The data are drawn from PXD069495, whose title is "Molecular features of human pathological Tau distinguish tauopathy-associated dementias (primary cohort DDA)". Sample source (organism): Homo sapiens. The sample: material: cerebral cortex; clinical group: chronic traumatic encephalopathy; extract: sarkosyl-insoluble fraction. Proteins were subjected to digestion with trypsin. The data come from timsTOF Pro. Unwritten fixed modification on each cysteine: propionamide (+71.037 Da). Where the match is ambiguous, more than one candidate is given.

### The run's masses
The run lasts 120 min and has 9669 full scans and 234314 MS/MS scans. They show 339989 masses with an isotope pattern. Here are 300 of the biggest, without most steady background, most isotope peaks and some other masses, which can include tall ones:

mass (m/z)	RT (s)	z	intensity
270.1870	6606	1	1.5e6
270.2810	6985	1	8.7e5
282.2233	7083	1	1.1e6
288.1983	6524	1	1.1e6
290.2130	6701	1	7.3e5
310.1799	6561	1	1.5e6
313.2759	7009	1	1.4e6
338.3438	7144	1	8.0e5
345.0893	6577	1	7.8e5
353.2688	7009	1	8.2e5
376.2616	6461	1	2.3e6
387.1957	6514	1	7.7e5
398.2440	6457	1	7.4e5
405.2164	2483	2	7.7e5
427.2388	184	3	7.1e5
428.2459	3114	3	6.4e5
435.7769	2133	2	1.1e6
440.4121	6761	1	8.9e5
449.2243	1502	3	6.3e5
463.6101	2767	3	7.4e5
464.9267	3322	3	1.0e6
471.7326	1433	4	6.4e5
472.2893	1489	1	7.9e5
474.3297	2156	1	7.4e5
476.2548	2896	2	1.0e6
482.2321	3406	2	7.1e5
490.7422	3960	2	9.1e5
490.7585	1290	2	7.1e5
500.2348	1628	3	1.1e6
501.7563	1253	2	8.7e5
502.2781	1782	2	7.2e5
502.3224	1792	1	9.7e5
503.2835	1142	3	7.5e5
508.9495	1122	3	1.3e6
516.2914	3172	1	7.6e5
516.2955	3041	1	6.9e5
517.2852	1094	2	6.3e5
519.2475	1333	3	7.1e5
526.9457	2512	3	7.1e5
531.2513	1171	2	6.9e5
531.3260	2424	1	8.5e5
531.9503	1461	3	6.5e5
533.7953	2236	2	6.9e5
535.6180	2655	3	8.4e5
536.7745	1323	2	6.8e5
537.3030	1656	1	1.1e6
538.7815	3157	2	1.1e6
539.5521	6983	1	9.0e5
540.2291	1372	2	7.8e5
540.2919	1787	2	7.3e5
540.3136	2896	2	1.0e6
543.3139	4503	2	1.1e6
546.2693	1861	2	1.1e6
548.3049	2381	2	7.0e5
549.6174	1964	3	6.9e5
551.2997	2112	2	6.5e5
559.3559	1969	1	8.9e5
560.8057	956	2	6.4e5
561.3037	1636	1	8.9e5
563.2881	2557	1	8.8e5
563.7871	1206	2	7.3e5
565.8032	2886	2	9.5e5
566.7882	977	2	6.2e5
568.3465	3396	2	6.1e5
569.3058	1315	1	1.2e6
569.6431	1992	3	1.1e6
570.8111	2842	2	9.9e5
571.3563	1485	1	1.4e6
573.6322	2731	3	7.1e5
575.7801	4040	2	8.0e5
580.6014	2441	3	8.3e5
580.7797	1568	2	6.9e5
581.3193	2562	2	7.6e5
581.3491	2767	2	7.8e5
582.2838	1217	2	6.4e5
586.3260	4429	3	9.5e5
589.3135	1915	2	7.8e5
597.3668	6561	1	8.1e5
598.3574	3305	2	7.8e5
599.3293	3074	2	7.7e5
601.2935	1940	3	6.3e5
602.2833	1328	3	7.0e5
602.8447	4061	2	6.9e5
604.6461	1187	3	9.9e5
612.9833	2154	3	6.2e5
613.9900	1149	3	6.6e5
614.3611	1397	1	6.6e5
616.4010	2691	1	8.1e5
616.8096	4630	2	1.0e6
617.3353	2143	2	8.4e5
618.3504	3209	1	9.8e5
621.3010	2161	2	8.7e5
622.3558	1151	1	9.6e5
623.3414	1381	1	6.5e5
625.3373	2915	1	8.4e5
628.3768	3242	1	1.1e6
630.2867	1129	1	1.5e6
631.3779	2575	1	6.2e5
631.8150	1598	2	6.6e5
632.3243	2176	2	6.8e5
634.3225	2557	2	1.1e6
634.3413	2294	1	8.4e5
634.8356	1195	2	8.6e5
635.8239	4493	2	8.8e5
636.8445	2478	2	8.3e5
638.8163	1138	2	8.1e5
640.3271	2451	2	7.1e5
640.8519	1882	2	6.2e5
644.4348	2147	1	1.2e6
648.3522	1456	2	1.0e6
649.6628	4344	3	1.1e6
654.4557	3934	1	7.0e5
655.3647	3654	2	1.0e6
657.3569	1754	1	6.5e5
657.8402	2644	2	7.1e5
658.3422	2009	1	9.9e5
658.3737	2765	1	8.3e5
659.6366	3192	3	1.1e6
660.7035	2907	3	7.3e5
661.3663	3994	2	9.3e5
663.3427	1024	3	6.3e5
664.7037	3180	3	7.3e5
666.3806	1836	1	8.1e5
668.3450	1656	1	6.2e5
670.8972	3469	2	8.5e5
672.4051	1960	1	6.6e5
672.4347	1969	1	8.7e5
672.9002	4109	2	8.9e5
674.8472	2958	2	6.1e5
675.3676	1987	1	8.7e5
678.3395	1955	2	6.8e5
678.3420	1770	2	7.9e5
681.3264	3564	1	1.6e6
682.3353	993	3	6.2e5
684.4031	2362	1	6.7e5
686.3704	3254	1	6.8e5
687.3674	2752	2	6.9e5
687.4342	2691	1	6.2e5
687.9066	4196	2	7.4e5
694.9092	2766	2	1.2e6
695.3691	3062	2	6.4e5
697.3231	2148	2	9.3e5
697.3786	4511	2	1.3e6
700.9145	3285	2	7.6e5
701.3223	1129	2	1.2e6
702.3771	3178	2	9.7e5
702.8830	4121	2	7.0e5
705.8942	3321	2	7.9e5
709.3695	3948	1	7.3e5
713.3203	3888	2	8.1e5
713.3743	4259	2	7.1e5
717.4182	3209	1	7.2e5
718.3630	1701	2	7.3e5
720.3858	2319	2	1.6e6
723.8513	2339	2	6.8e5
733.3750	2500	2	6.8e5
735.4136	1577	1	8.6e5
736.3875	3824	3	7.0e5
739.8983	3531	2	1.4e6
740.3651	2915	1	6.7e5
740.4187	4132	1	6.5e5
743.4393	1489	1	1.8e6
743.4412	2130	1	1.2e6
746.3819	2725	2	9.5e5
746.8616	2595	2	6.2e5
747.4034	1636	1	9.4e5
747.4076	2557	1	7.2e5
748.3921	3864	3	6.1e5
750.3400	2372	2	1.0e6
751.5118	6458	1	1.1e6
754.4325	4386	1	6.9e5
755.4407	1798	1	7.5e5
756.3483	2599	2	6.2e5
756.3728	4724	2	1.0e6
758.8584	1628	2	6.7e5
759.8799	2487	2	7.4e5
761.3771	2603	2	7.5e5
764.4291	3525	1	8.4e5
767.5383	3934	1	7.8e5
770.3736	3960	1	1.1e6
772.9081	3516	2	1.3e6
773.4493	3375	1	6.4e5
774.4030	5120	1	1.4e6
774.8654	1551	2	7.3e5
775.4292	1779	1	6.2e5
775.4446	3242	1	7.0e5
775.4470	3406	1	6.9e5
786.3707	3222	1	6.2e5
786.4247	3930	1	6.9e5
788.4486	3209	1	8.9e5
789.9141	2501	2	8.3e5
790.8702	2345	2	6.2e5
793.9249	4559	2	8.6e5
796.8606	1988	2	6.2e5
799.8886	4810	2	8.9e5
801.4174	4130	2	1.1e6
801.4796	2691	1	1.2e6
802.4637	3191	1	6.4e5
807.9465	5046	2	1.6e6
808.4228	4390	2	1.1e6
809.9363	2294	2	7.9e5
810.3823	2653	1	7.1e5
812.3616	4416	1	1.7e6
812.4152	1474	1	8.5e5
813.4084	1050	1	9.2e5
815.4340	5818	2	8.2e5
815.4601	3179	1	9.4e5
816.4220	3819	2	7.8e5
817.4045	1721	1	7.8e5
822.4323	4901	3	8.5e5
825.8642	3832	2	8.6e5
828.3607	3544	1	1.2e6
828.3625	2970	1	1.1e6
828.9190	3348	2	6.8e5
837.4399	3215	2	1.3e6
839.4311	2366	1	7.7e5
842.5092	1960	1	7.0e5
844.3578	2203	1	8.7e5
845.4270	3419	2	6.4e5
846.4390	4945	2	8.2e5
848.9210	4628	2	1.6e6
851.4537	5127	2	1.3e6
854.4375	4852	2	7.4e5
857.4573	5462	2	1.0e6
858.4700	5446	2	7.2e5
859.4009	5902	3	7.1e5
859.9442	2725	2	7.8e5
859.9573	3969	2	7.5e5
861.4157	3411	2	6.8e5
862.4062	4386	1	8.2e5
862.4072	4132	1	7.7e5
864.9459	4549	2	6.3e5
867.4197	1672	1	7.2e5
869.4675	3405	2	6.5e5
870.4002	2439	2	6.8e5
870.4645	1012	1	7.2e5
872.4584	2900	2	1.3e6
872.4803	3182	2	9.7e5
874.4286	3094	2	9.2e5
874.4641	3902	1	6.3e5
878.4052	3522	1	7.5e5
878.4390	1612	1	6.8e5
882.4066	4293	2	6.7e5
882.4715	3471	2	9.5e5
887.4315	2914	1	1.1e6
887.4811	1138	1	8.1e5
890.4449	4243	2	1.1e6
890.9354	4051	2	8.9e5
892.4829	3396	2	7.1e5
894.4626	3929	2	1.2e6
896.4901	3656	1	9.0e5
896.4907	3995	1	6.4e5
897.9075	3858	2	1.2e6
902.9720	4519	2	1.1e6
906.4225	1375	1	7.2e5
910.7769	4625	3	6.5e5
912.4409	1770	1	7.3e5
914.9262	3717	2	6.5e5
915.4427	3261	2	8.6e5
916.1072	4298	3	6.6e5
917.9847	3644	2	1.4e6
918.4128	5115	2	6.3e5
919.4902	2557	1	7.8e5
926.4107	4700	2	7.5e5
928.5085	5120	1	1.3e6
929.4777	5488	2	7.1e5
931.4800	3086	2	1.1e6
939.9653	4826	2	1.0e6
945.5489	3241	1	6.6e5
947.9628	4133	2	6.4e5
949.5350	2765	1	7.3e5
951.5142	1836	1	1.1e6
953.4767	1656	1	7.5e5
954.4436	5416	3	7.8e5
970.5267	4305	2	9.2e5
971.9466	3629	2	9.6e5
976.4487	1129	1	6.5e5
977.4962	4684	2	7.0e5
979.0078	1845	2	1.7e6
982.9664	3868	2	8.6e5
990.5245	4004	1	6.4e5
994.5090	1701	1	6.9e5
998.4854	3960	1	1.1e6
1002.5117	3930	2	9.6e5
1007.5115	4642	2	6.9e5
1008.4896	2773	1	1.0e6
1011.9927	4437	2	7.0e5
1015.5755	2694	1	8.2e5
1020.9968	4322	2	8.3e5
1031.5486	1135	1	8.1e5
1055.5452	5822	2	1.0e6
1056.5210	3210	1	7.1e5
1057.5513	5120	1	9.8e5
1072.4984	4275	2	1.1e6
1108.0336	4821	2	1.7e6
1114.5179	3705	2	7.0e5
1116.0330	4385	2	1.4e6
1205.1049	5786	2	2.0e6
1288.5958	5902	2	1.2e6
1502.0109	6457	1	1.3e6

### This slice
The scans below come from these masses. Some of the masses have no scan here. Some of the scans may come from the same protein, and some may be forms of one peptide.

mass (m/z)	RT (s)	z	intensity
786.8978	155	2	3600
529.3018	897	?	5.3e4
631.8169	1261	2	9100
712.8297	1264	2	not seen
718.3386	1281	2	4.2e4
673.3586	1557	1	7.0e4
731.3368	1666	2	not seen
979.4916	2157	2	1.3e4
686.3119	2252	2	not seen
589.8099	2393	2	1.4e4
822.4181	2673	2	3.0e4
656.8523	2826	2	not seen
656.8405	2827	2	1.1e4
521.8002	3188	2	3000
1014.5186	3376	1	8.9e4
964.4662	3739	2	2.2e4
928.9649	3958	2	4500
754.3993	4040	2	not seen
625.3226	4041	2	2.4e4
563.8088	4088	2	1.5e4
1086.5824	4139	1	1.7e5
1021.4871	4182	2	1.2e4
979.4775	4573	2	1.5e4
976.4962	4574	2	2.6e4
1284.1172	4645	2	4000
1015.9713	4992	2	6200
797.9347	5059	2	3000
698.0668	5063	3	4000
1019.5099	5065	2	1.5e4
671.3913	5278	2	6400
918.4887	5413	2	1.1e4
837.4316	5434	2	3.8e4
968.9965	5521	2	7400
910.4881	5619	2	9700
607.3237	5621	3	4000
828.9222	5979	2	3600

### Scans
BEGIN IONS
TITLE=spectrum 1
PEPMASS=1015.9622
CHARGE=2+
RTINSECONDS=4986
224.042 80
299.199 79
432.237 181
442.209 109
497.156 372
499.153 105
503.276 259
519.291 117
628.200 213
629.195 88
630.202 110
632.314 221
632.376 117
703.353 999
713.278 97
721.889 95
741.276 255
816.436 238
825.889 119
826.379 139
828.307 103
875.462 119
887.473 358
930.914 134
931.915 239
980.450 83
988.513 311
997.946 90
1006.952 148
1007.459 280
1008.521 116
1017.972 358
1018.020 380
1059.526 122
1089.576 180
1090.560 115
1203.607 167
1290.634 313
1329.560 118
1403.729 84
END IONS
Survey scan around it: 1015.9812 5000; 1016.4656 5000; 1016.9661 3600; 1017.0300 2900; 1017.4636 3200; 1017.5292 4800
Fragment assignments: none
First choice: no confident match

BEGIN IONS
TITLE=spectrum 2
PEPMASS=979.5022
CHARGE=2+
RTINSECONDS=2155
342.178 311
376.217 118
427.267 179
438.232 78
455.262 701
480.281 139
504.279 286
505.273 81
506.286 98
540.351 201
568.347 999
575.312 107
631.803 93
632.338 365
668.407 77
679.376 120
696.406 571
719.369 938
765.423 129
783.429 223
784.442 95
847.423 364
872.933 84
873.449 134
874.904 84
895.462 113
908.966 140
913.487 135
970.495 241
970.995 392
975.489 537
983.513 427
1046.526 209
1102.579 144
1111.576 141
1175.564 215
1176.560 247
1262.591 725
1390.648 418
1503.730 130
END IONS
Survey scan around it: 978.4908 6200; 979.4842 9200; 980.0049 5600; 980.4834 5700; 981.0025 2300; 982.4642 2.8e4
Fragment assignments: none
First choice: unidentified

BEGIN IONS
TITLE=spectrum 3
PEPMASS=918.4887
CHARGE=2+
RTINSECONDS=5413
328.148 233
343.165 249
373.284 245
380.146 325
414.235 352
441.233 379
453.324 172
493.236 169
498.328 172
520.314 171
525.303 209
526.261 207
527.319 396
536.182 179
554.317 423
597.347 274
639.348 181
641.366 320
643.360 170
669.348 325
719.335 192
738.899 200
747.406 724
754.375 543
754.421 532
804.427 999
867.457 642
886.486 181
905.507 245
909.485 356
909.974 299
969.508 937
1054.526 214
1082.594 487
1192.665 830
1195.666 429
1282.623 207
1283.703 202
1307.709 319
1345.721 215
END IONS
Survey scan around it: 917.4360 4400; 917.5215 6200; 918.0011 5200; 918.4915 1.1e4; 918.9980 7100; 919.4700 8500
Fragment assignments:
373.28: y3 +LLK
520.31: y4 +M(ox)
754.42: y6 +SF
969.51: y8 +SQ
1082.59: y9 +I
1195.67: y10 +L
747.41: y13^2 +PNS
804.43: y14^2 +N
343.17: b3 +VEN
754.38: b7
867.46: b8 +I
905.51: y8-CH4SO
738.90: y13-NH3^2
886.49: precursor-CH4SO^2
909.49: precursor-H2O^2
909.97: precursor-NH3^2
525.30: int(PNSLI)
First choice: VENPNSLISQSFM(ox)LLK
Match confidence: 99%
Close rivals: none found
Source protein: Ankyrin-3 (ANK3, Q12955)
Likely co-fragmented peptide: TPEIIDLYSNFPIGEK [z=2] - b3 328.15, b4 441.23, b5 554.32, b6 669.35, y9 1054.53

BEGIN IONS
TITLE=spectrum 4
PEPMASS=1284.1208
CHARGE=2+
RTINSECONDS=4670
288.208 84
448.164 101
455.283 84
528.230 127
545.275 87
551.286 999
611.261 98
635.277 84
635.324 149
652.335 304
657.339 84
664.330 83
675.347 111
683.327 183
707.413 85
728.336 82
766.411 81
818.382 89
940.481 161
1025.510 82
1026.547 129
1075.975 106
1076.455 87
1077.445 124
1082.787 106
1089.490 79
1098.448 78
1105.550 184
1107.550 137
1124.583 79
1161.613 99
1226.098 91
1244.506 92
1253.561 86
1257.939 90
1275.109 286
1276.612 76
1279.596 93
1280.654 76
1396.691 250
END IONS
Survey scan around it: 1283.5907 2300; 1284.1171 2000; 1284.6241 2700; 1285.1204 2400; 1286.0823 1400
Fragment assignments:
551.29: y5
652.34: y6 +T
1105.55: y10
1279.60: y11 +C
528.23: b6-H2O
940.48: b10-H2O
1275.11: precursor-H2O^2
First choice: GGCASVIVSLTTQCPQDLTPYSGK
Match confidence: 60%
Close rivals: none found
Source protein: Proteasome adapter and scaffold protein ECM29 (ECPAS, Q5VYK3), if the peptide is right

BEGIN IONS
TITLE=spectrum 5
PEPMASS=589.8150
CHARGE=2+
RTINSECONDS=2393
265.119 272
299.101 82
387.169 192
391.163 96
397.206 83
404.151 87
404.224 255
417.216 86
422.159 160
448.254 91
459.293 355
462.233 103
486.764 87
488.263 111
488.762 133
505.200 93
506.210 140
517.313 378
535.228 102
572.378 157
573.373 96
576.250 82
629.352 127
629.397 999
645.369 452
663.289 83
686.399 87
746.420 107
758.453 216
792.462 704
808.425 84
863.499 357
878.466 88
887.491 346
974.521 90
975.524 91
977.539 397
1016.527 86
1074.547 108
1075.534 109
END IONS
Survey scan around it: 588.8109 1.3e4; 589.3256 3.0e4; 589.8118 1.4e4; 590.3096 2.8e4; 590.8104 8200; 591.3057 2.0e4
Fragment assignments:
459.29: y5
572.38: y6 +I
629.40: y7 +G
792.46: y8 +Y
863.50: y9 +A
977.54: y10 +N
299.10: b3-NH3
First choice: NSNAYGIGALAK
Match confidence: 99%
Close rivals: none found
Source protein: Protein FAM131B (FAM131B, Q86XD5)
Likely co-fragmented peptide: YEELQITAGR [z=2] - y4 404.22, b3 422.16, y5 517.31, y6 645.37, y7 758.45, y8 887.49

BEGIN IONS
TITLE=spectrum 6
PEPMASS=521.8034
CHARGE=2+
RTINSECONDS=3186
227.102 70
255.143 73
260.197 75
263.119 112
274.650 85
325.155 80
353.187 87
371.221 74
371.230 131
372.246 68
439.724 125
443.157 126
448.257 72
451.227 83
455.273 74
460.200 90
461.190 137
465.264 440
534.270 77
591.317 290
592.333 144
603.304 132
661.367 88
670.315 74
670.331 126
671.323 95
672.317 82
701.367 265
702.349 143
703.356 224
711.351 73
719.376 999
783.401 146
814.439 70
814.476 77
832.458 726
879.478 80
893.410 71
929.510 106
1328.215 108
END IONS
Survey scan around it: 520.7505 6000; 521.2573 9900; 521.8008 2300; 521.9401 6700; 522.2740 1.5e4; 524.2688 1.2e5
Fragment assignments:
260.20: y2 +IK
591.32: y5 +AME
719.38: y6 +Q
832.46: y7 +I
929.51: y8 +P
465.26: y8^2
783.40: b7
371.23: y3-H2O
701.37: y6-H2O
702.35: y6-NH3
First choice: LPIQAMEIK
Match confidence: 99%
Close rivals: none found
Source protein: Ankyrin-3 (ANK3, Q12955)

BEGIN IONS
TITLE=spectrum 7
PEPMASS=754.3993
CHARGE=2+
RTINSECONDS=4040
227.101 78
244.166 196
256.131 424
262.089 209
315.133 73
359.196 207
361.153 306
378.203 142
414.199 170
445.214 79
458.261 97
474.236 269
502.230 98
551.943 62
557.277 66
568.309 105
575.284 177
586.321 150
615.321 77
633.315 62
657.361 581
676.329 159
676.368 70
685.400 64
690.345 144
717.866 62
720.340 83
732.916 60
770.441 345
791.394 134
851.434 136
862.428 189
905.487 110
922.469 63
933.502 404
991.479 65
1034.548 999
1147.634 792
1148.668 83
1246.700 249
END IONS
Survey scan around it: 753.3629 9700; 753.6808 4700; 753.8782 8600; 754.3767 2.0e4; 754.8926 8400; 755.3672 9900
Fragment assignments:
244.17: y2 +PK
359.20: y3 +D
458.26: y4 +V
586.32: y5 +Q
657.36: y6 +A
770.44: y7 +L
933.50: y8 +Y
1034.55: y9 +T
1147.63: y10 +I
1246.70: y11 +V
262.09: b2 +SC
361.15: b3 +V
474.24: b4 +I
575.28: b5 +T
851.43: b7 +YL
922.47: b8 +A
568.31: y5-H2O
557.28: b5-H2O
720.34: b6-H2O
378.20: int(ITY)
414.20: int(AQVD)
First choice: SCVITYLAQVDPK
Match confidence: 99%
Close rivals: none found
Source protein: START domain-containing protein 10 (STARD10, Q9Y365)

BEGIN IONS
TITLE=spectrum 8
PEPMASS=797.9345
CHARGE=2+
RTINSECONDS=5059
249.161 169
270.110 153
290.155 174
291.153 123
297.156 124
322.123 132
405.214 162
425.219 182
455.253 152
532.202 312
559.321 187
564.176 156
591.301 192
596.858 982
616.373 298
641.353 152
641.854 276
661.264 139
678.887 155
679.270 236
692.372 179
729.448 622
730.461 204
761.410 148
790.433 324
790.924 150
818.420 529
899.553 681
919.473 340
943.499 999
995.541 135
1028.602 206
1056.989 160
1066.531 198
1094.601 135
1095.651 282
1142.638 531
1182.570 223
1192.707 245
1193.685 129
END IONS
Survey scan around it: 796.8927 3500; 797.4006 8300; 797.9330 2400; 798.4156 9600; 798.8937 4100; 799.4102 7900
Fragment assignments:
616.37: y5
729.45: y6 +I
899.55: y8 +GI
1028.60: y9 +E
1142.64: y10 +N
290.16: b3 +FAA
679.27: b6-NH3
First choice: FAAYNEGIINLLEK
Match confidence: 90%
Close rivals: none found
Source protein: Phosphatidylinositol-binding clathrin assembly protein (PICALM, Q13492)

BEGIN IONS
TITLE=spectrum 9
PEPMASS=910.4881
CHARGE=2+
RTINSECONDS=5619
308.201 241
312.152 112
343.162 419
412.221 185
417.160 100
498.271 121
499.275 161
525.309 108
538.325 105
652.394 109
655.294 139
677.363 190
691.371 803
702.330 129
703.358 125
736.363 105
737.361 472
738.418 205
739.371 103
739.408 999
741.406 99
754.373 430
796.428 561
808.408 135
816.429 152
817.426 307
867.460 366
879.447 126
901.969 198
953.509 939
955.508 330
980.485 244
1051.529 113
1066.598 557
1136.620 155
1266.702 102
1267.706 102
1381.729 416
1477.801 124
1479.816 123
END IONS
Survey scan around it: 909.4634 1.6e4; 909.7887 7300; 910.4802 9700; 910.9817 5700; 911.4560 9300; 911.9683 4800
Relative to scan 3, the neutral mass is about 16.00 Da lighter. Shared peaks include that scan's b3, b7 and b8. Shifted by that mass, divided by the ion's charge: scan 3's y6 to 738.42, y8 to 953.51, y9 to 1066.60, y13^2 to 739.41, y14^2 to 796.43.
Fragment assignments:
738.42: y6
953.51: y8 +SQ
1066.60: y9 +I
1266.70: y11 +SL
1477.80: y13 +PN
739.41: y13^2
796.43: y14^2 +N
343.16: b3 +VEN
754.37: b7
867.46: b8 +I
736.36: b7-H2O
737.36: b7-NH3
901.97: precursor-NH3^2
412.22: int(PNSL)
1267.71: y11 isotope
First choice: VENPNSLISQSFMLLK
Match confidence: 90%
Close rivals: none found
Source protein: Ankyrin-3 (ANK3, Q12955)

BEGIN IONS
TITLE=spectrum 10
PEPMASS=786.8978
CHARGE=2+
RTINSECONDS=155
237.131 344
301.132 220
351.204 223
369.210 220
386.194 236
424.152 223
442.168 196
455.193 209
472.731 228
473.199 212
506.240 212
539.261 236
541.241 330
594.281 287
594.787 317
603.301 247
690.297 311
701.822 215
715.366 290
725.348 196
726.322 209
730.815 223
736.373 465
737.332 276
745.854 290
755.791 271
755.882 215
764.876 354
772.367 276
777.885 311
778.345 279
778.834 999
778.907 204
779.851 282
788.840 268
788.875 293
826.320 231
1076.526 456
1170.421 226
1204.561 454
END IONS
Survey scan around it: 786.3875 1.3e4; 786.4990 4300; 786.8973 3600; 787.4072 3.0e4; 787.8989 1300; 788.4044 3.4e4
Fragment assignments:
1076.53: y9
1204.56: y10 +Q
736.37: y13^2 +PAV
369.21: b4
594.28: y10-NH3^2
351.20: b4-H2O
777.89: precursor-H2O^2
594.79: y10-NH3^2 isotope
First choice: TPAVQPQHSHESVR
Match confidence: 60%
Close rivals: none found
Source protein: Protein FAM131B (FAM131B, Q86XD5), if the peptide is right

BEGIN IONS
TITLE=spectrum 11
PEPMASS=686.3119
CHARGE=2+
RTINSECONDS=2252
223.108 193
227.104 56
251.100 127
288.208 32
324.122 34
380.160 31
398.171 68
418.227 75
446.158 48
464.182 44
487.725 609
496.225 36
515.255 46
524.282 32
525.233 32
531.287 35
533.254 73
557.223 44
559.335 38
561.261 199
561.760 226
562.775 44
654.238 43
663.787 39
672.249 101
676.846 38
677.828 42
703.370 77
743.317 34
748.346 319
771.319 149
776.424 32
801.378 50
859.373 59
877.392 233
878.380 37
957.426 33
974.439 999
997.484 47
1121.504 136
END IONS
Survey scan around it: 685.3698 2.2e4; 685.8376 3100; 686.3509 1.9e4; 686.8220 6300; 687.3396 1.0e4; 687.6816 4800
Fragment assignments:
418.23: y4
533.25: y5 +N(deam)
748.35: y7 +SQ
877.39: y8 +E
974.44: y9 +P
487.73: y9^2
1121.50: y10 +F
561.26: y10^2
251.10: b2 +SY
398.17: b3 +F
515.26: y5-H2O
859.37: y8-H2O
957.43: y9-NH3
380.16: b3-H2O
223.11: a2
227.10: int(PE)
672.25: int(PESQN(deam)D)
561.76: y10^2 isotope
First choice: SYFPESQN(deam)DVGK
Match confidence: 98%
Close rivals: none found
Source protein: Ankyrin-3 (ANK3, Q12955)

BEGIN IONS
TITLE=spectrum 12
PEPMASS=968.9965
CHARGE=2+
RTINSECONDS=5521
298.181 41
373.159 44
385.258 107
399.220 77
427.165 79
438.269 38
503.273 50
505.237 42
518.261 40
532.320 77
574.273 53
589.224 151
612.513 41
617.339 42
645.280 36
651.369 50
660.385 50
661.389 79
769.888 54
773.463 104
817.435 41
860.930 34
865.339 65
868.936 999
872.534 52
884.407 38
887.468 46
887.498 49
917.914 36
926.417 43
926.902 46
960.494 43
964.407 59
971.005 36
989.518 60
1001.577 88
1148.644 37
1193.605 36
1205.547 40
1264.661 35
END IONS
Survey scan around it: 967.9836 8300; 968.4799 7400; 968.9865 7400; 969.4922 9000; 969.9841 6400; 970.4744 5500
Fragment assignments:
385.26: y3 +PLR
532.32: y4 +F
660.39: y5 +Q
773.46: y6 +I
872.53: y7 +V
1001.58: y8 +E
1148.64: y9 +F
769.89: y12^2 +CTD
868.94: y14^2 +PT
298.18: b3 +SIP
399.22: b4 +T
960.49: precursor-NH3^2
589.22: int(PTCTD)
First choice: SIPTCTDFEVIQFPLR
Match confidence: 99%
Close rivals: none found
Source protein: SPARC-like protein 1 (SPARCL1, Q14515)

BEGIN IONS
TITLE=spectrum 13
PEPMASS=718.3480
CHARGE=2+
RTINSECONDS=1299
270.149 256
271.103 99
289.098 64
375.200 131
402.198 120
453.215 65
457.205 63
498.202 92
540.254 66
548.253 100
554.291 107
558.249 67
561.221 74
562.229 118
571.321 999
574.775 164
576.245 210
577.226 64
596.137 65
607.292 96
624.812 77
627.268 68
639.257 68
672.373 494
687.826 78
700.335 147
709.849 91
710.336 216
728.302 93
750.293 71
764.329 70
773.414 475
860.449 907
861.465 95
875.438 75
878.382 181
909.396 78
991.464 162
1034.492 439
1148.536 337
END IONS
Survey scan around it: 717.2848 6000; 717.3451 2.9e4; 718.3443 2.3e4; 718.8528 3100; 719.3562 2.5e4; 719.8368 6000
Fragment assignments:
375.20: y3 +AER
571.32: y5 +PV
672.37: y6 +T
773.41: y7 +T
860.45: y8 +S
1034.49: y9 +C
1148.54: y10 +N
574.78: y10^2
402.20: b4
576.25: b5 +C
764.33: b7 +ST
554.29: y5-NH3
270.15: b3-H2O
548.25: a5
289.10: int(NC)
First choice: STVNCSTTPVAER
Match confidence: 99%
Close rivals: none found
Source protein: Nuclear pore complex protein Nup88 (NUP88, Q99567)

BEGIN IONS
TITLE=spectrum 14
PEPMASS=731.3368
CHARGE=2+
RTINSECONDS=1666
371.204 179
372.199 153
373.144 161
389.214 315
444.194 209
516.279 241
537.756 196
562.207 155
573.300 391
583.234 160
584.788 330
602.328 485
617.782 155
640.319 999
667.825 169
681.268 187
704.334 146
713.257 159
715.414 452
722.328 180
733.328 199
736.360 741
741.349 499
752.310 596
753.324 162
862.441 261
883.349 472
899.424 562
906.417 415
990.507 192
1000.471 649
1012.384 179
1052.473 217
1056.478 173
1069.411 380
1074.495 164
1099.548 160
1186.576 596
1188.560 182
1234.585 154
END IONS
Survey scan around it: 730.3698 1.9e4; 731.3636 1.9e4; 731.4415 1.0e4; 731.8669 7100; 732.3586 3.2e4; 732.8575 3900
Fragment assignments:
516.28: y5
573.30: y6 +G
736.36: y7 +Y
899.42: y8 +Y
1000.47: y9 +T
1099.55: y10 +V
1186.58: y11 +S
584.79: y11-H2O^2
444.19: b4-H2O
722.33: precursor-H2O^2
First choice: TCSVTYYGPSGQK
Match confidence: 99%
Close rivals: none found
Source protein: CD166 antigen (ALCAM, Q13740)

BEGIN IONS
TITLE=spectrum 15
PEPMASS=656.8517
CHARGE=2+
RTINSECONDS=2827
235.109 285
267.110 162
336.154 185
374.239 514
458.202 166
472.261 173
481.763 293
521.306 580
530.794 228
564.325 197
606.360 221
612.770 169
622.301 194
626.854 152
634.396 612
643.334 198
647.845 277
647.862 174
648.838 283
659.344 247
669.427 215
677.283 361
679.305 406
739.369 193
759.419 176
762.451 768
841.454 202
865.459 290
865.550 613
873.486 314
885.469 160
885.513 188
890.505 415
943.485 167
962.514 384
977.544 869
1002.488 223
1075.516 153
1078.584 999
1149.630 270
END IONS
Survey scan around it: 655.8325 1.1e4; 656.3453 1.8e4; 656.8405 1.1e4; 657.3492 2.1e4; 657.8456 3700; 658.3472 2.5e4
Fragment assignments:
374.24: y4
521.31: y5 +F
634.40: y6 +I
762.45: y7 +Q
890.51: y8 +Q
977.54: y9 +S
1078.58: y10 +T
1149.63: y11 +A
235.11: b2 +YA
336.15: b3 +T
679.31: b6 +SQQ
873.49: y8-NH3
530.79: y10-H2O^2
647.85: precursor-H2O^2
First choice: YATSQQIFGAVK
Match confidence: 99%
Close rivals: none found
Source protein: MICOS complex subunit MIC27 (APOOL, Q6UXV4)

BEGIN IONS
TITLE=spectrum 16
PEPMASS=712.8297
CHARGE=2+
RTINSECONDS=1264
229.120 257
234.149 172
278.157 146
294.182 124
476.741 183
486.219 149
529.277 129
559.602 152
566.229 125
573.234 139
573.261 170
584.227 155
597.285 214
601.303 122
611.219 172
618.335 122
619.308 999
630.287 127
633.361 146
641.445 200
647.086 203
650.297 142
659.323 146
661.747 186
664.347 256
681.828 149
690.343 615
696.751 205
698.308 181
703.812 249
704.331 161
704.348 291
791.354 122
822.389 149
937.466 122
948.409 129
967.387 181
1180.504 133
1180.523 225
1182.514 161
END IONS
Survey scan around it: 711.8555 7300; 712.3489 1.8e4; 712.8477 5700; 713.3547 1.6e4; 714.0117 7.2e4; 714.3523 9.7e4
Fragment assignments:
619.31: y6
690.34: y7 +A
1180.52: y12
601.30: y6-H2O
703.81: precursor-H2O^2
First choice: LMSSGQMAPSSSNK
Match confidence: 60%
Close rivals: none found
Source protein: Proteasome adapter and scaffold protein ECM29 (ECPAS, Q5VYK3), if the peptide is right

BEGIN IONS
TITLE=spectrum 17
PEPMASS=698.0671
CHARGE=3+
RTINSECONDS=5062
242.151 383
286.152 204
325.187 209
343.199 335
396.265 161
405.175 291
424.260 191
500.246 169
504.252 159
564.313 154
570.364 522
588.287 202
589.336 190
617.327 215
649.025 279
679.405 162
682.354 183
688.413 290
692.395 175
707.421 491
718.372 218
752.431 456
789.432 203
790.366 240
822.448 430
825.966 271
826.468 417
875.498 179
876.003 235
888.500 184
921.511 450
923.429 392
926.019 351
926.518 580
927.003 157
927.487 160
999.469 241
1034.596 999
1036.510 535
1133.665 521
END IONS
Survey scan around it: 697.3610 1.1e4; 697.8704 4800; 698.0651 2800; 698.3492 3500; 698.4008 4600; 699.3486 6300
Fragment assignments:
570.36: y5
707.42: y6 +H
822.45: y7 +D
921.51: y8 +V
1034.60: y9 +L
1133.67: y10 +V
752.43: y13^2 +EQL
825.97: y14^2 +F
875.50: y15^2 +V
926.02: y16^2 +T
242.15: b2 +IQ
343.20: b3 +T
589.34: b5 +VF
718.37: b6 +E
679.41: y12-NH3^2
325.19: b3-H2O
424.26: b4-H2O
692.40: precursor-NH3^3
405.18: int(FEQ)
826.47: y14^2 isotope
876.00: y15^2 isotope
926.52: y16^2 isotope
First choice: IQTVFEQLVLVDHPNIVK
Match confidence: 99%
Close rivals: none found
Source protein: Nuclear receptor-binding protein 2 (NRBP2, Q9NSY0)

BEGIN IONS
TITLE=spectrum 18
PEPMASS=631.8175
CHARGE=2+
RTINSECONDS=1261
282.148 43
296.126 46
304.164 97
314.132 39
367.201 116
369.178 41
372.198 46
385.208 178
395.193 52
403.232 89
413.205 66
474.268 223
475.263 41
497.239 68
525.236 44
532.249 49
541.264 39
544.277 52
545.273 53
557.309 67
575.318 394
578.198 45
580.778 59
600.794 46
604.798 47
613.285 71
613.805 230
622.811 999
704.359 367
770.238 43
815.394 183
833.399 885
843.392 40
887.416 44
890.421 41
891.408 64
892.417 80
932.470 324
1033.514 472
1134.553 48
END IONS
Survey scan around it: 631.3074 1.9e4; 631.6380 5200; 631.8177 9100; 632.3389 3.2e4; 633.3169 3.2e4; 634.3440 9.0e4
Fragment assignments:
304.16: y2 +ER
403.23: y3 +V
474.27: y4 +A
575.32: y5 +T
704.36: y6 +E
833.40: y7 +E
932.47: y8 +V
1033.51: y9 +T
1134.55: y10 +T
557.31: y5-H2O
815.39: y7-H2O
314.13: b3-NH3
413.21: b4-NH3
541.26: b5-H2O
622.81: precursor-H2O^2
First choice: QTTVEETAVER
Match confidence: 99%
Close rivals: none found
Source protein: Ankyrin-3 (ANK3, Q12955)

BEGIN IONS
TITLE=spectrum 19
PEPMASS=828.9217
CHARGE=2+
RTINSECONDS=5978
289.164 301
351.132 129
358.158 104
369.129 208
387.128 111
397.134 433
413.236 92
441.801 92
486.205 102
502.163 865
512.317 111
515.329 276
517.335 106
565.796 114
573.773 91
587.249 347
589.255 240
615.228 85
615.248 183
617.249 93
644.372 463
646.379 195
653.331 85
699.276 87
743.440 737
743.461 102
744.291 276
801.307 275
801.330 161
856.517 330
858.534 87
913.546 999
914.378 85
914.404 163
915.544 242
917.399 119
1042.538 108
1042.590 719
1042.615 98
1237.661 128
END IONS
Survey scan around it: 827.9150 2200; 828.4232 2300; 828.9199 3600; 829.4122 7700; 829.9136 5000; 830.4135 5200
Fragment assignments:
289.16: y2 +NR
515.33: y4 +LL
644.37: y5 +E
743.44: y6 +V
856.52: y7 +L
913.55: y8 +G
1042.59: y9 +E
387.13: b3 +(pyro)-QTC
502.16: b4 +D
615.25: b5 +I
744.29: b6 +E
801.31: b7 +G
914.40: b8 +L
369.13: b3-H2O
587.25: a5
358.16: int(DIE)
413.24: int(IEGL)
First choice: (pyro)-QTCDIEGLVELLNR
Match confidence: 99%
Close rivals: none found
Source protein: Regulator of G-protein signaling 14 (RGS14, O43566)

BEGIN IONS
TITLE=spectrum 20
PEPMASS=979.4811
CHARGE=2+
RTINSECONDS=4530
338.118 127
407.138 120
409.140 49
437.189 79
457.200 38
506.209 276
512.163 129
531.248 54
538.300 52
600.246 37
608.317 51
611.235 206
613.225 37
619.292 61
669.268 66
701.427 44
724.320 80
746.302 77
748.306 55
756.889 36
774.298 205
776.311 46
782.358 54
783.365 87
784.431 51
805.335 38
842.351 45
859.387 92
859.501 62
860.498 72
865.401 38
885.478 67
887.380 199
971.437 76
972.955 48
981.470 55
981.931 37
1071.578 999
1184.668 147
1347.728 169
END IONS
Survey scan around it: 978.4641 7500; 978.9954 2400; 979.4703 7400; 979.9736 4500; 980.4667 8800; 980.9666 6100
Fragment assignments:
701.43: y7
859.50: y9 +GT
1071.58: y11 +PD
1184.67: y12 +L
1347.73: y13 +Y
338.12: b2 +YC
512.16: b3 +C
611.24: b4 +V
774.30: b5 +Y
887.38: b6 +L
746.30: a5
859.39: a6
437.19: int(CVY)
First choice: YCCVYLPDGTASLALAR
Match confidence: 90%
Close rivals: none found
Source protein: Regulator of G-protein signaling 14 (RGS14, O43566)

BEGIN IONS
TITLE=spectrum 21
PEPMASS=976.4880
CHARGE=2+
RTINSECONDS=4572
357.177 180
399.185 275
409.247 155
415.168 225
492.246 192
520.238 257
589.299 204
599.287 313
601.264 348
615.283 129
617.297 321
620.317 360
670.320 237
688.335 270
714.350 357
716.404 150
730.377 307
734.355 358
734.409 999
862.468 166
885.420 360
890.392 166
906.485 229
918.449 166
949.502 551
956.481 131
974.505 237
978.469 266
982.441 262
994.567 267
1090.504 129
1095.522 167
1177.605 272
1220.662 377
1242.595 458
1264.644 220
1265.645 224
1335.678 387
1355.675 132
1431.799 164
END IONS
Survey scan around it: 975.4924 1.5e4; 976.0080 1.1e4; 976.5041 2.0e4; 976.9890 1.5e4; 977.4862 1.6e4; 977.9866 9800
Fragment assignments:
409.25: y3 +VYK
734.41: y6 +PDL
862.47: y7 +Q
949.50: y8 +S
1177.61: y10 +DL
1264.64: y11 +S
1335.68: y12 +A
617.30: b5
688.34: b6 +A
890.39: b8 +SD
1090.50: b10 +LS
716.40: y6-H2O
599.29: b5-H2O
670.32: b6-H2O
589.30: a5
1265.65: y11 isotope
First choice: ELCSLASDLSQPDLVYK
Match confidence: 99%
Close rivals: none found
Source protein: Proteasome adapter and scaffold protein ECM29 (ECPAS, Q5VYK3)
Likely co-fragmented peptide: LENYPIPEPGPNEVLLR [z=2] - b3 357.18, b4 520.24, b6 730.38, y9 994.57, y11 1220.66

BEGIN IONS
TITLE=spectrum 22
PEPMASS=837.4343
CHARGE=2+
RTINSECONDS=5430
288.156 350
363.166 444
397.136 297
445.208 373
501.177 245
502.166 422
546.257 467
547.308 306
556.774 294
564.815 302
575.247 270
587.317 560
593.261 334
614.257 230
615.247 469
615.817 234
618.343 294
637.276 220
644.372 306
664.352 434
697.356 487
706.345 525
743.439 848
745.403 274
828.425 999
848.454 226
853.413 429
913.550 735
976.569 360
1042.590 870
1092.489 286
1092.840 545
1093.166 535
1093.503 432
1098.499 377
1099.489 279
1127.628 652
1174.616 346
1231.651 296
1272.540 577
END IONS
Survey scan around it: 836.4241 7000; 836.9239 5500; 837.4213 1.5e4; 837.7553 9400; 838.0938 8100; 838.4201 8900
Against scan 19, this peptide measures about 17.03 Da heavier. The peaks in common include scan 19's y5, y6, y8 and y9.
Fragment assignments:
644.37: y5
743.44: y6 +V
913.55: y8 +GL
1042.59: y9 +E
501.18: b4-H2O
502.17: b4-NH3
614.26: b5-H2O
615.25: b5-NH3
828.43: precursor-H2O^2
First choice: QTCDIEGLVELLNR
Match confidence: 90%
Close rivals: none found
Source protein: Regulator of G-protein signaling 14 (RGS14, O43566)
Likely co-fragmented peptide: SLSLCNMFLDEMAK [z=2] - b3 288.16, y5 593.26, y6 706.35, y7 853.41, y9 1098.50, y10 1272.54

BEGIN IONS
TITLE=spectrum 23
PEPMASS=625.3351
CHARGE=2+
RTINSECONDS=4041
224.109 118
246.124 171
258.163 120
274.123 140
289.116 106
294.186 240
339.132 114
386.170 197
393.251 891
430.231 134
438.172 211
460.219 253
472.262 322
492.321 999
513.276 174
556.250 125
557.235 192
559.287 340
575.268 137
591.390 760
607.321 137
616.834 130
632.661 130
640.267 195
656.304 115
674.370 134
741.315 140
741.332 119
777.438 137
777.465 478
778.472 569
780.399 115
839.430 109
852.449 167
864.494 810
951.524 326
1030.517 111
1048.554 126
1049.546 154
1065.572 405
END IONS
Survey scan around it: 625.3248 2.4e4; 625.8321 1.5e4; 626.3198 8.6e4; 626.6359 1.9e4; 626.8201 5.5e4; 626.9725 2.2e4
Fragment assignments:
294.19: y2 +FK
393.25: y3 +V
492.32: y4 +V
591.39: y5 +V
777.47: y6 +W
864.49: y7 +S
951.52: y8 +S
1065.57: y9 +N
386.17: b4
1048.55: y9-NH3
741.32: b7-NH3
289.12: int(NSS)
460.22: int(SSWV)
First choice: T(-h2o)TNSSWVVVFK
Match confidence: 45%
Close rivals: TT(-h2o)NSSWVVVFK 45%
The peaks do not settle the modification site.
Source protein: Phosphatidylinositol-binding clathrin assembly protein (PICALM, Q13492)

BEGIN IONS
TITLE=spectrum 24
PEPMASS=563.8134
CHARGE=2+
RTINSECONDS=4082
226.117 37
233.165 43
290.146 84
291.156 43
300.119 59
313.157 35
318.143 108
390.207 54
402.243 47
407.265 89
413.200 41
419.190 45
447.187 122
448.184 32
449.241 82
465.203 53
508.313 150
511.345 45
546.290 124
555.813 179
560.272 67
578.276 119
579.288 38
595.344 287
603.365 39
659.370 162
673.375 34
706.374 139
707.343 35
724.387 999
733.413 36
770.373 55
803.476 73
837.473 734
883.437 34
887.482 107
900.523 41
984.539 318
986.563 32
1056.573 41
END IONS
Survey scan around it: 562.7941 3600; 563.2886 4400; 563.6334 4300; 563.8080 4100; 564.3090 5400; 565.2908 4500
Fragment assignments:
407.27: y3 +FLK
508.31: y4 +T
595.34: y5 +S
724.39: y6 +E
837.47: y7 +L
984.54: y8 +F
290.15: b3 +AAF
706.37: y6-H2O
449.24: int(STFL)
First choice: AAFLESTFLK
Match confidence: 99%
Close rivals: none found
Source protein: Nuclear receptor-binding protein 2 (NRBP2, Q9NSY0)

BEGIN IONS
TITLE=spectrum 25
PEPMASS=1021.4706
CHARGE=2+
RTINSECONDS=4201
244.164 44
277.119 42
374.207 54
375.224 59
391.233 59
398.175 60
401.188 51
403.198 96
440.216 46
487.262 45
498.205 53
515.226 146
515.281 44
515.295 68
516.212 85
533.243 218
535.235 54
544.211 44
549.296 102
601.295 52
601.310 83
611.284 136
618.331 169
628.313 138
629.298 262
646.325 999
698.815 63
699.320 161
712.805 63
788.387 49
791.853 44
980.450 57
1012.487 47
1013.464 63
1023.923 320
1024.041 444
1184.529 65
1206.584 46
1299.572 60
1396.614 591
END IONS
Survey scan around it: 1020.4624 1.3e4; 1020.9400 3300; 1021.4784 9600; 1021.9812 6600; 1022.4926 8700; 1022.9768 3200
Fragment assignments:
244.16: y2 +PK
391.23: y3 +F
549.30: y5 +SA
980.45: y8 +CEQ
1184.53: y10 +GF
1299.57: y11 +D
1396.61: y12 +P
698.82: y12^2
533.24: b5
646.33: b6 +I
374.21: y3-NH3
788.39: y7-H2O
401.19: b4-H2O
515.23: b5-H2O
516.21: b5-NH3
628.31: b6-H2O
629.30: b6-NH3
618.33: a6
403.20: int(SAFP)
440.22: int(NIPD)
First choice: MLSSNIPDGFCEQSAFPK
Match confidence: 90%
Close rivals: none found
Source protein: Ankyrin-3 (ANK3, Q12955)

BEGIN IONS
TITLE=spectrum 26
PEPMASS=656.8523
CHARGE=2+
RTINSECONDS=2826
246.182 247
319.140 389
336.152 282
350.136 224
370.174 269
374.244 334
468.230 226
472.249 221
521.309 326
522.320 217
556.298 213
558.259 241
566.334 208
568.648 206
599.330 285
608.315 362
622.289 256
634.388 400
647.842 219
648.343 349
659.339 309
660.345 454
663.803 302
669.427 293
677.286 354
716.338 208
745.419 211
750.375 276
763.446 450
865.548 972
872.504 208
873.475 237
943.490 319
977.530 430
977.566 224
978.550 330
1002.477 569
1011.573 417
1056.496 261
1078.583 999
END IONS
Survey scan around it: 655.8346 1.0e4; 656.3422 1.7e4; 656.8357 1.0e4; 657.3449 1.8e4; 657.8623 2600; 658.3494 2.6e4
Same precursor as scan 15 and at about the same time. Shared peaks include that scan's b3, y4, y5, y6, y9 and y10.
Fragment assignments:
246.18: y2 +VK
374.24: y4 +GA
521.31: y5 +F
634.39: y6 +I
977.53: y9 +SQQ
1078.58: y10 +T
336.15: b3 +YAT
745.42: y7-NH3
873.48: y8-NH3
647.84: precursor-H2O^2
648.34: precursor-NH3^2
First choice: YATSQQIFGAVK
Match confidence: 99%
Close rivals: none found
Source protein: MICOS complex subunit MIC27 (APOOL, Q6UXV4)

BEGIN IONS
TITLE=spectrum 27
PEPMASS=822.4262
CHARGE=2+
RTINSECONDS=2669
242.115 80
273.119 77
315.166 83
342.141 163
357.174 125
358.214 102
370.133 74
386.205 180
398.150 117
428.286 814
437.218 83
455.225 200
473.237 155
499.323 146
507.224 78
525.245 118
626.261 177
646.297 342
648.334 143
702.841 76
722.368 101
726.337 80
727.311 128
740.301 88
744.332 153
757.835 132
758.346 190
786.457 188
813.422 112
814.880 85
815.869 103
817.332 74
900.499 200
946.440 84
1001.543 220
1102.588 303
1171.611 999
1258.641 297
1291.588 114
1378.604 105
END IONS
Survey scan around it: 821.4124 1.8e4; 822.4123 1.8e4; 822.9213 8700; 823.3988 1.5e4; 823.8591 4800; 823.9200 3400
Fragment assignments: none
First choice: not identified

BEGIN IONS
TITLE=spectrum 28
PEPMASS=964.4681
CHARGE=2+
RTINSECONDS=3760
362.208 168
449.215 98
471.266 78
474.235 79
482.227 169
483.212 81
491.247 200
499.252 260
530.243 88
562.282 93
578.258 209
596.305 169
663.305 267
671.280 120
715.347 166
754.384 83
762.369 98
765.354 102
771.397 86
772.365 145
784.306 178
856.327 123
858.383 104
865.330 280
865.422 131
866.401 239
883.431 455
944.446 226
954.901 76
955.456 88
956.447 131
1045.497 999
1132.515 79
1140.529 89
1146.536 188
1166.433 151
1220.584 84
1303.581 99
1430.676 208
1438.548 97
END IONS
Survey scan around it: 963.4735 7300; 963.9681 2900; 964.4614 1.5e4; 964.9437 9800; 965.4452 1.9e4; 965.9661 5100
Fragment assignments:
449.22: y3 +QCK
578.26: y4 +E
1045.50: y8
1146.54: y9 +T
715.35: y11^2 +PW
772.37: y12^2 +N
858.38: y14^2 +GD
499.25: b5
596.31: b6 +P
883.43: b8 +WT
482.23: b5-NH3
765.35: b7-NH3
865.42: b8-H2O
866.40: b8-NH3
955.46: precursor-H2O^2
First choice: VIGDNPWTPEQLEQCK
Match confidence: 99%
Close rivals: none found
Source protein: Proteasome adapter and scaffold protein ECM29 (ECPAS, Q5VYK3)

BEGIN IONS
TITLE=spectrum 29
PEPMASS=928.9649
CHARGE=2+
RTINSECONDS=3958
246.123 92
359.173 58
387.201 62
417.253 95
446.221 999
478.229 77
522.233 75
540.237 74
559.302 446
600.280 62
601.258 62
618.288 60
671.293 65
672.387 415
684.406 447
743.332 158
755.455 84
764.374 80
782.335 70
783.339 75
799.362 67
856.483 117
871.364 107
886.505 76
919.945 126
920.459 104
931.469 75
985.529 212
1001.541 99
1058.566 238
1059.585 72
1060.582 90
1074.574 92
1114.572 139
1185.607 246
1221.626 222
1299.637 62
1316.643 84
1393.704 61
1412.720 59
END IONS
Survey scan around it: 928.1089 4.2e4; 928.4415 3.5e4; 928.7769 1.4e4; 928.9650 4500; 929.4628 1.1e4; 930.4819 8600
Fragment assignments:
446.22: y3 +PCR
559.30: y4 +I
672.39: y5 +I
886.51: y7 +TI
1001.54: y8 +D
1058.57: y9 +G
1221.63: y10 +Y
478.23: b4
799.36: b7 +SAY
618.29: b6-H2O
782.34: b7-NH3
1393.70: b13-H2O
919.95: precursor-H2O^2
920.46: precursor-NH3^2
First choice: YTVNSAYGDTIIIPCR
Match confidence: 99%
Close rivals: none found
Source protein: CD166 antigen (ALCAM, Q13740)

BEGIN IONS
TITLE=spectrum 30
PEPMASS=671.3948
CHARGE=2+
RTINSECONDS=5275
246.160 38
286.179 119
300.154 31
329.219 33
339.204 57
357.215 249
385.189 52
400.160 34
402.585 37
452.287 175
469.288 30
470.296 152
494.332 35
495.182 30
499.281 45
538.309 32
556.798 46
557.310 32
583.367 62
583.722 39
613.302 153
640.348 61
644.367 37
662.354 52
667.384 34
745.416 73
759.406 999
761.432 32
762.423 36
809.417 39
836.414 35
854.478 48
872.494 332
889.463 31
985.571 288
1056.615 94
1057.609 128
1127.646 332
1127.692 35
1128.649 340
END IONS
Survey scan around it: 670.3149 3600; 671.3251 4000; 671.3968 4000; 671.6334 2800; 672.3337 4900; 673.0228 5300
Fragment assignments:
662.35: y5
759.41: y6 +P
872.49: y7 +L
985.57: y8 +L
1056.62: y9 +A
1127.65: y10 +A
286.18: b3 +TIA
357.22: b4 +A
470.30: b5 +L
854.48: b8 +LPC
339.20: b4-H2O
452.29: b5-H2O
329.22: a4
385.19: int(LPC)
613.30: int(PCLLD)
1128.65: y10 isotope
First choice: TIAALLPCLLDK
Match confidence: 99%
Close rivals: none found
Source protein: Proteasome adapter and scaffold protein ECM29 (ECPAS, Q5VYK3)

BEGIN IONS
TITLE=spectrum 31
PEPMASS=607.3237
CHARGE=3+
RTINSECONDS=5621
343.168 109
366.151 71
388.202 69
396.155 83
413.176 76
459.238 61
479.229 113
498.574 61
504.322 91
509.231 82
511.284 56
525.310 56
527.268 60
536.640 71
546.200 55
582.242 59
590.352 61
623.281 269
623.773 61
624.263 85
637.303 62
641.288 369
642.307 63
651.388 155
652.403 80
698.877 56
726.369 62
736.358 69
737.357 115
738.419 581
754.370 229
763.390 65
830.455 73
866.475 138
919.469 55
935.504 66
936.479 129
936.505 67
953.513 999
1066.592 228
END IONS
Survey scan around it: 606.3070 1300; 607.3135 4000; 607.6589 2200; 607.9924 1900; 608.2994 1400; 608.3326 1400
The same neutral mass as scan 9, at another charge and at about the same time. Shared peaks include scan 9's b7, y6, y8 and y9.
Fragment assignments:
504.32: y4
651.39: y5 +F
738.42: y6 +S
866.48: y7 +Q
953.51: y8 +S
1066.59: y9 +I
590.35: y10^2 +L
641.29: b6
754.37: b7 +L
935.50: y8-H2O
623.28: b6-H2O
624.26: b6-NH3
736.36: b7-H2O
737.36: b7-NH3
936.48: b9-H2O
413.18: int(NPNS)
479.23: int(SFML)
936.51: y8-H2O isotope
First choice: VENPNSLISQSFMLLK
Match confidence: 99%
Close rivals: none found
Source protein: Ankyrin-3 (ANK3, Q12955)

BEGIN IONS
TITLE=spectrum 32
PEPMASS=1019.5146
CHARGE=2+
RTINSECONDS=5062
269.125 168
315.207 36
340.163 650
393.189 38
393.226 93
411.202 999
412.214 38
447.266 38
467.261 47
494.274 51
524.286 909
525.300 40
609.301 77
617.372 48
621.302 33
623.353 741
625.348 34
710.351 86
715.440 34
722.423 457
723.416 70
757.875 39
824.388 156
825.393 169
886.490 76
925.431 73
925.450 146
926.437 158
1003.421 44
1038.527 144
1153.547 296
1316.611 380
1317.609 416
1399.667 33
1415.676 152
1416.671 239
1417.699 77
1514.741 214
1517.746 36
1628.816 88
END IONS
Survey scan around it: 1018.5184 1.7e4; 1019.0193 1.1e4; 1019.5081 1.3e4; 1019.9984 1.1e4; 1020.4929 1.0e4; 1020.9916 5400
Fragment assignments:
1038.53: y10
1153.55: y11 +D
1316.61: y12 +Y
1415.68: y13 +V
1514.74: y14 +V
757.88: y14^2
524.29: b5
623.35: b6 +V
722.42: b7 +V
1317.61: y12 isotope
1416.67: y13 isotope
First choice: PANIQVVYDGLFGTNTNSK
Match confidence: 70%
Close rivals: PANQIVVYDGLFGTNTNSK 15%
The peaks leave doubt about the order of one residue pair.
Source protein: Proteasome adapter and scaffold protein ECM29 (ECPAS, Q5VYK3), if the peptide is right

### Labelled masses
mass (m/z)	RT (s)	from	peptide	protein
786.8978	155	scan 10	TPAVQPQHSHESVR (uncertain)	FAM131B, if the peptide is right
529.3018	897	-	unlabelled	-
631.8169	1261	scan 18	QTTVEETAVER	ANK3
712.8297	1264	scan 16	LMSSGQMAPSSSNK (uncertain)	ECPAS, if the peptide is right
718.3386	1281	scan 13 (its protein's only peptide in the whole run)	STVNCSTTPVAER	NUP88 (rests on one peptide)
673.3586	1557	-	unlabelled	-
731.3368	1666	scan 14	TCSVTYYGPSGQK	ALCAM
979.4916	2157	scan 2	unlabelled	-
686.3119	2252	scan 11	SYFPESQN(deam)DVGK	ANK3
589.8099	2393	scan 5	NSNAYGIGALAK	FAM131B
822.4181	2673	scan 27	unlabelled	-
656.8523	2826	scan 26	YATSQQIFGAVK	APOOL
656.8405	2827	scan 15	YATSQQIFGAVK	APOOL
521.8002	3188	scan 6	LPIQAMEIK	ANK3
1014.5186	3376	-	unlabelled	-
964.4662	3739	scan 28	VIGDNPWTPEQLEQCK	ECPAS
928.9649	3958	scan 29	YTVNSAYGDTIIIPCR	ALCAM
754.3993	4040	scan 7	SCVITYLAQVDPK	STARD10
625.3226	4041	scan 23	T(-h2o)TNSSWVVVFK (site uncertain)	PICALM
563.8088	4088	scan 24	AAFLESTFLK	NRBP2
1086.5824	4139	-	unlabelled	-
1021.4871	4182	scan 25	MLSSNIPDGFCEQSAFPK	ANK3
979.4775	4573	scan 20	YCCVYLPDGTASLALAR	RGS14
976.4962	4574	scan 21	ELCSLASDLSQPDLVYK	ECPAS
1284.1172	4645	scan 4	GGCASVIVSLTTQCPQDLTPYSGK (uncertain)	ECPAS, if the peptide is right
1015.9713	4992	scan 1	unlabelled	-
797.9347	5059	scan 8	FAAYNEGIINLLEK	PICALM
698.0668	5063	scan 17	IQTVFEQLVLVDHPNIVK	NRBP2
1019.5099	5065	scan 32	PANIQVVYDGLFGTNTNSK (uncertain)	ECPAS, if the peptide is right
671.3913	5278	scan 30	TIAALLPCLLDK	ECPAS
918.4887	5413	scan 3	VENPNSLISQSFM(ox)LLK	ANK3
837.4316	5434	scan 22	QTCDIEGLVELLNR	RGS14
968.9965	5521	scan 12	SIPTCTDFEVIQFPLR	SPARCL1
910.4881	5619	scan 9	VENPNSLISQSFMLLK	ANK3
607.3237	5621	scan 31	VENPNSLISQSFMLLK	ANK3
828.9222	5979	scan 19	(pyro)-QTCDIEGLVELLNR	RGS14

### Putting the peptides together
- Scans 3, 6, 9, 11, 18, 25 and 31: 5 peptides of Ankyrin-3 (ANK3, Q12955). These scans cover residues 2970-2987, 3220-3230, 3434-3442, 4124-4139 and 4265-4276 of its 4377 residues.
- Scans 8 and 23: 2 peptides of Phosphatidylinositol-binding clathrin assembly protein (PICALM, Q13492). These scans cover residues 67-77 and 208-221 of its 652 residues.
- Scans 14 and 29: 2 peptides of CD166 antigen (ALCAM, Q13740). These scans cover residues 29-44 and 219-231 of its 583 residues.
- Scans 17 and 24: 2 peptides of Nuclear receptor-binding protein 2 (NRBP2, Q9NSY0). These scans cover residues 87-104 and 486-495 of its 501 residues.
- Scans 19, 20 and 22: 2 peptides of Regulator of G-protein signaling 14 (RGS14, O43566). These scans cover residues 303-319 and 494-507 of its 566 residues.
- Scans 21, 28 and 30: 3 peptides of Proteasome adapter and scaffold protein ECM29 (ECPAS, Q5VYK3). These scans cover residues 229-244, 1068-1084 and 1250-1261 of its 1845 residues. Scans 4, 16 and 32 may belong here too.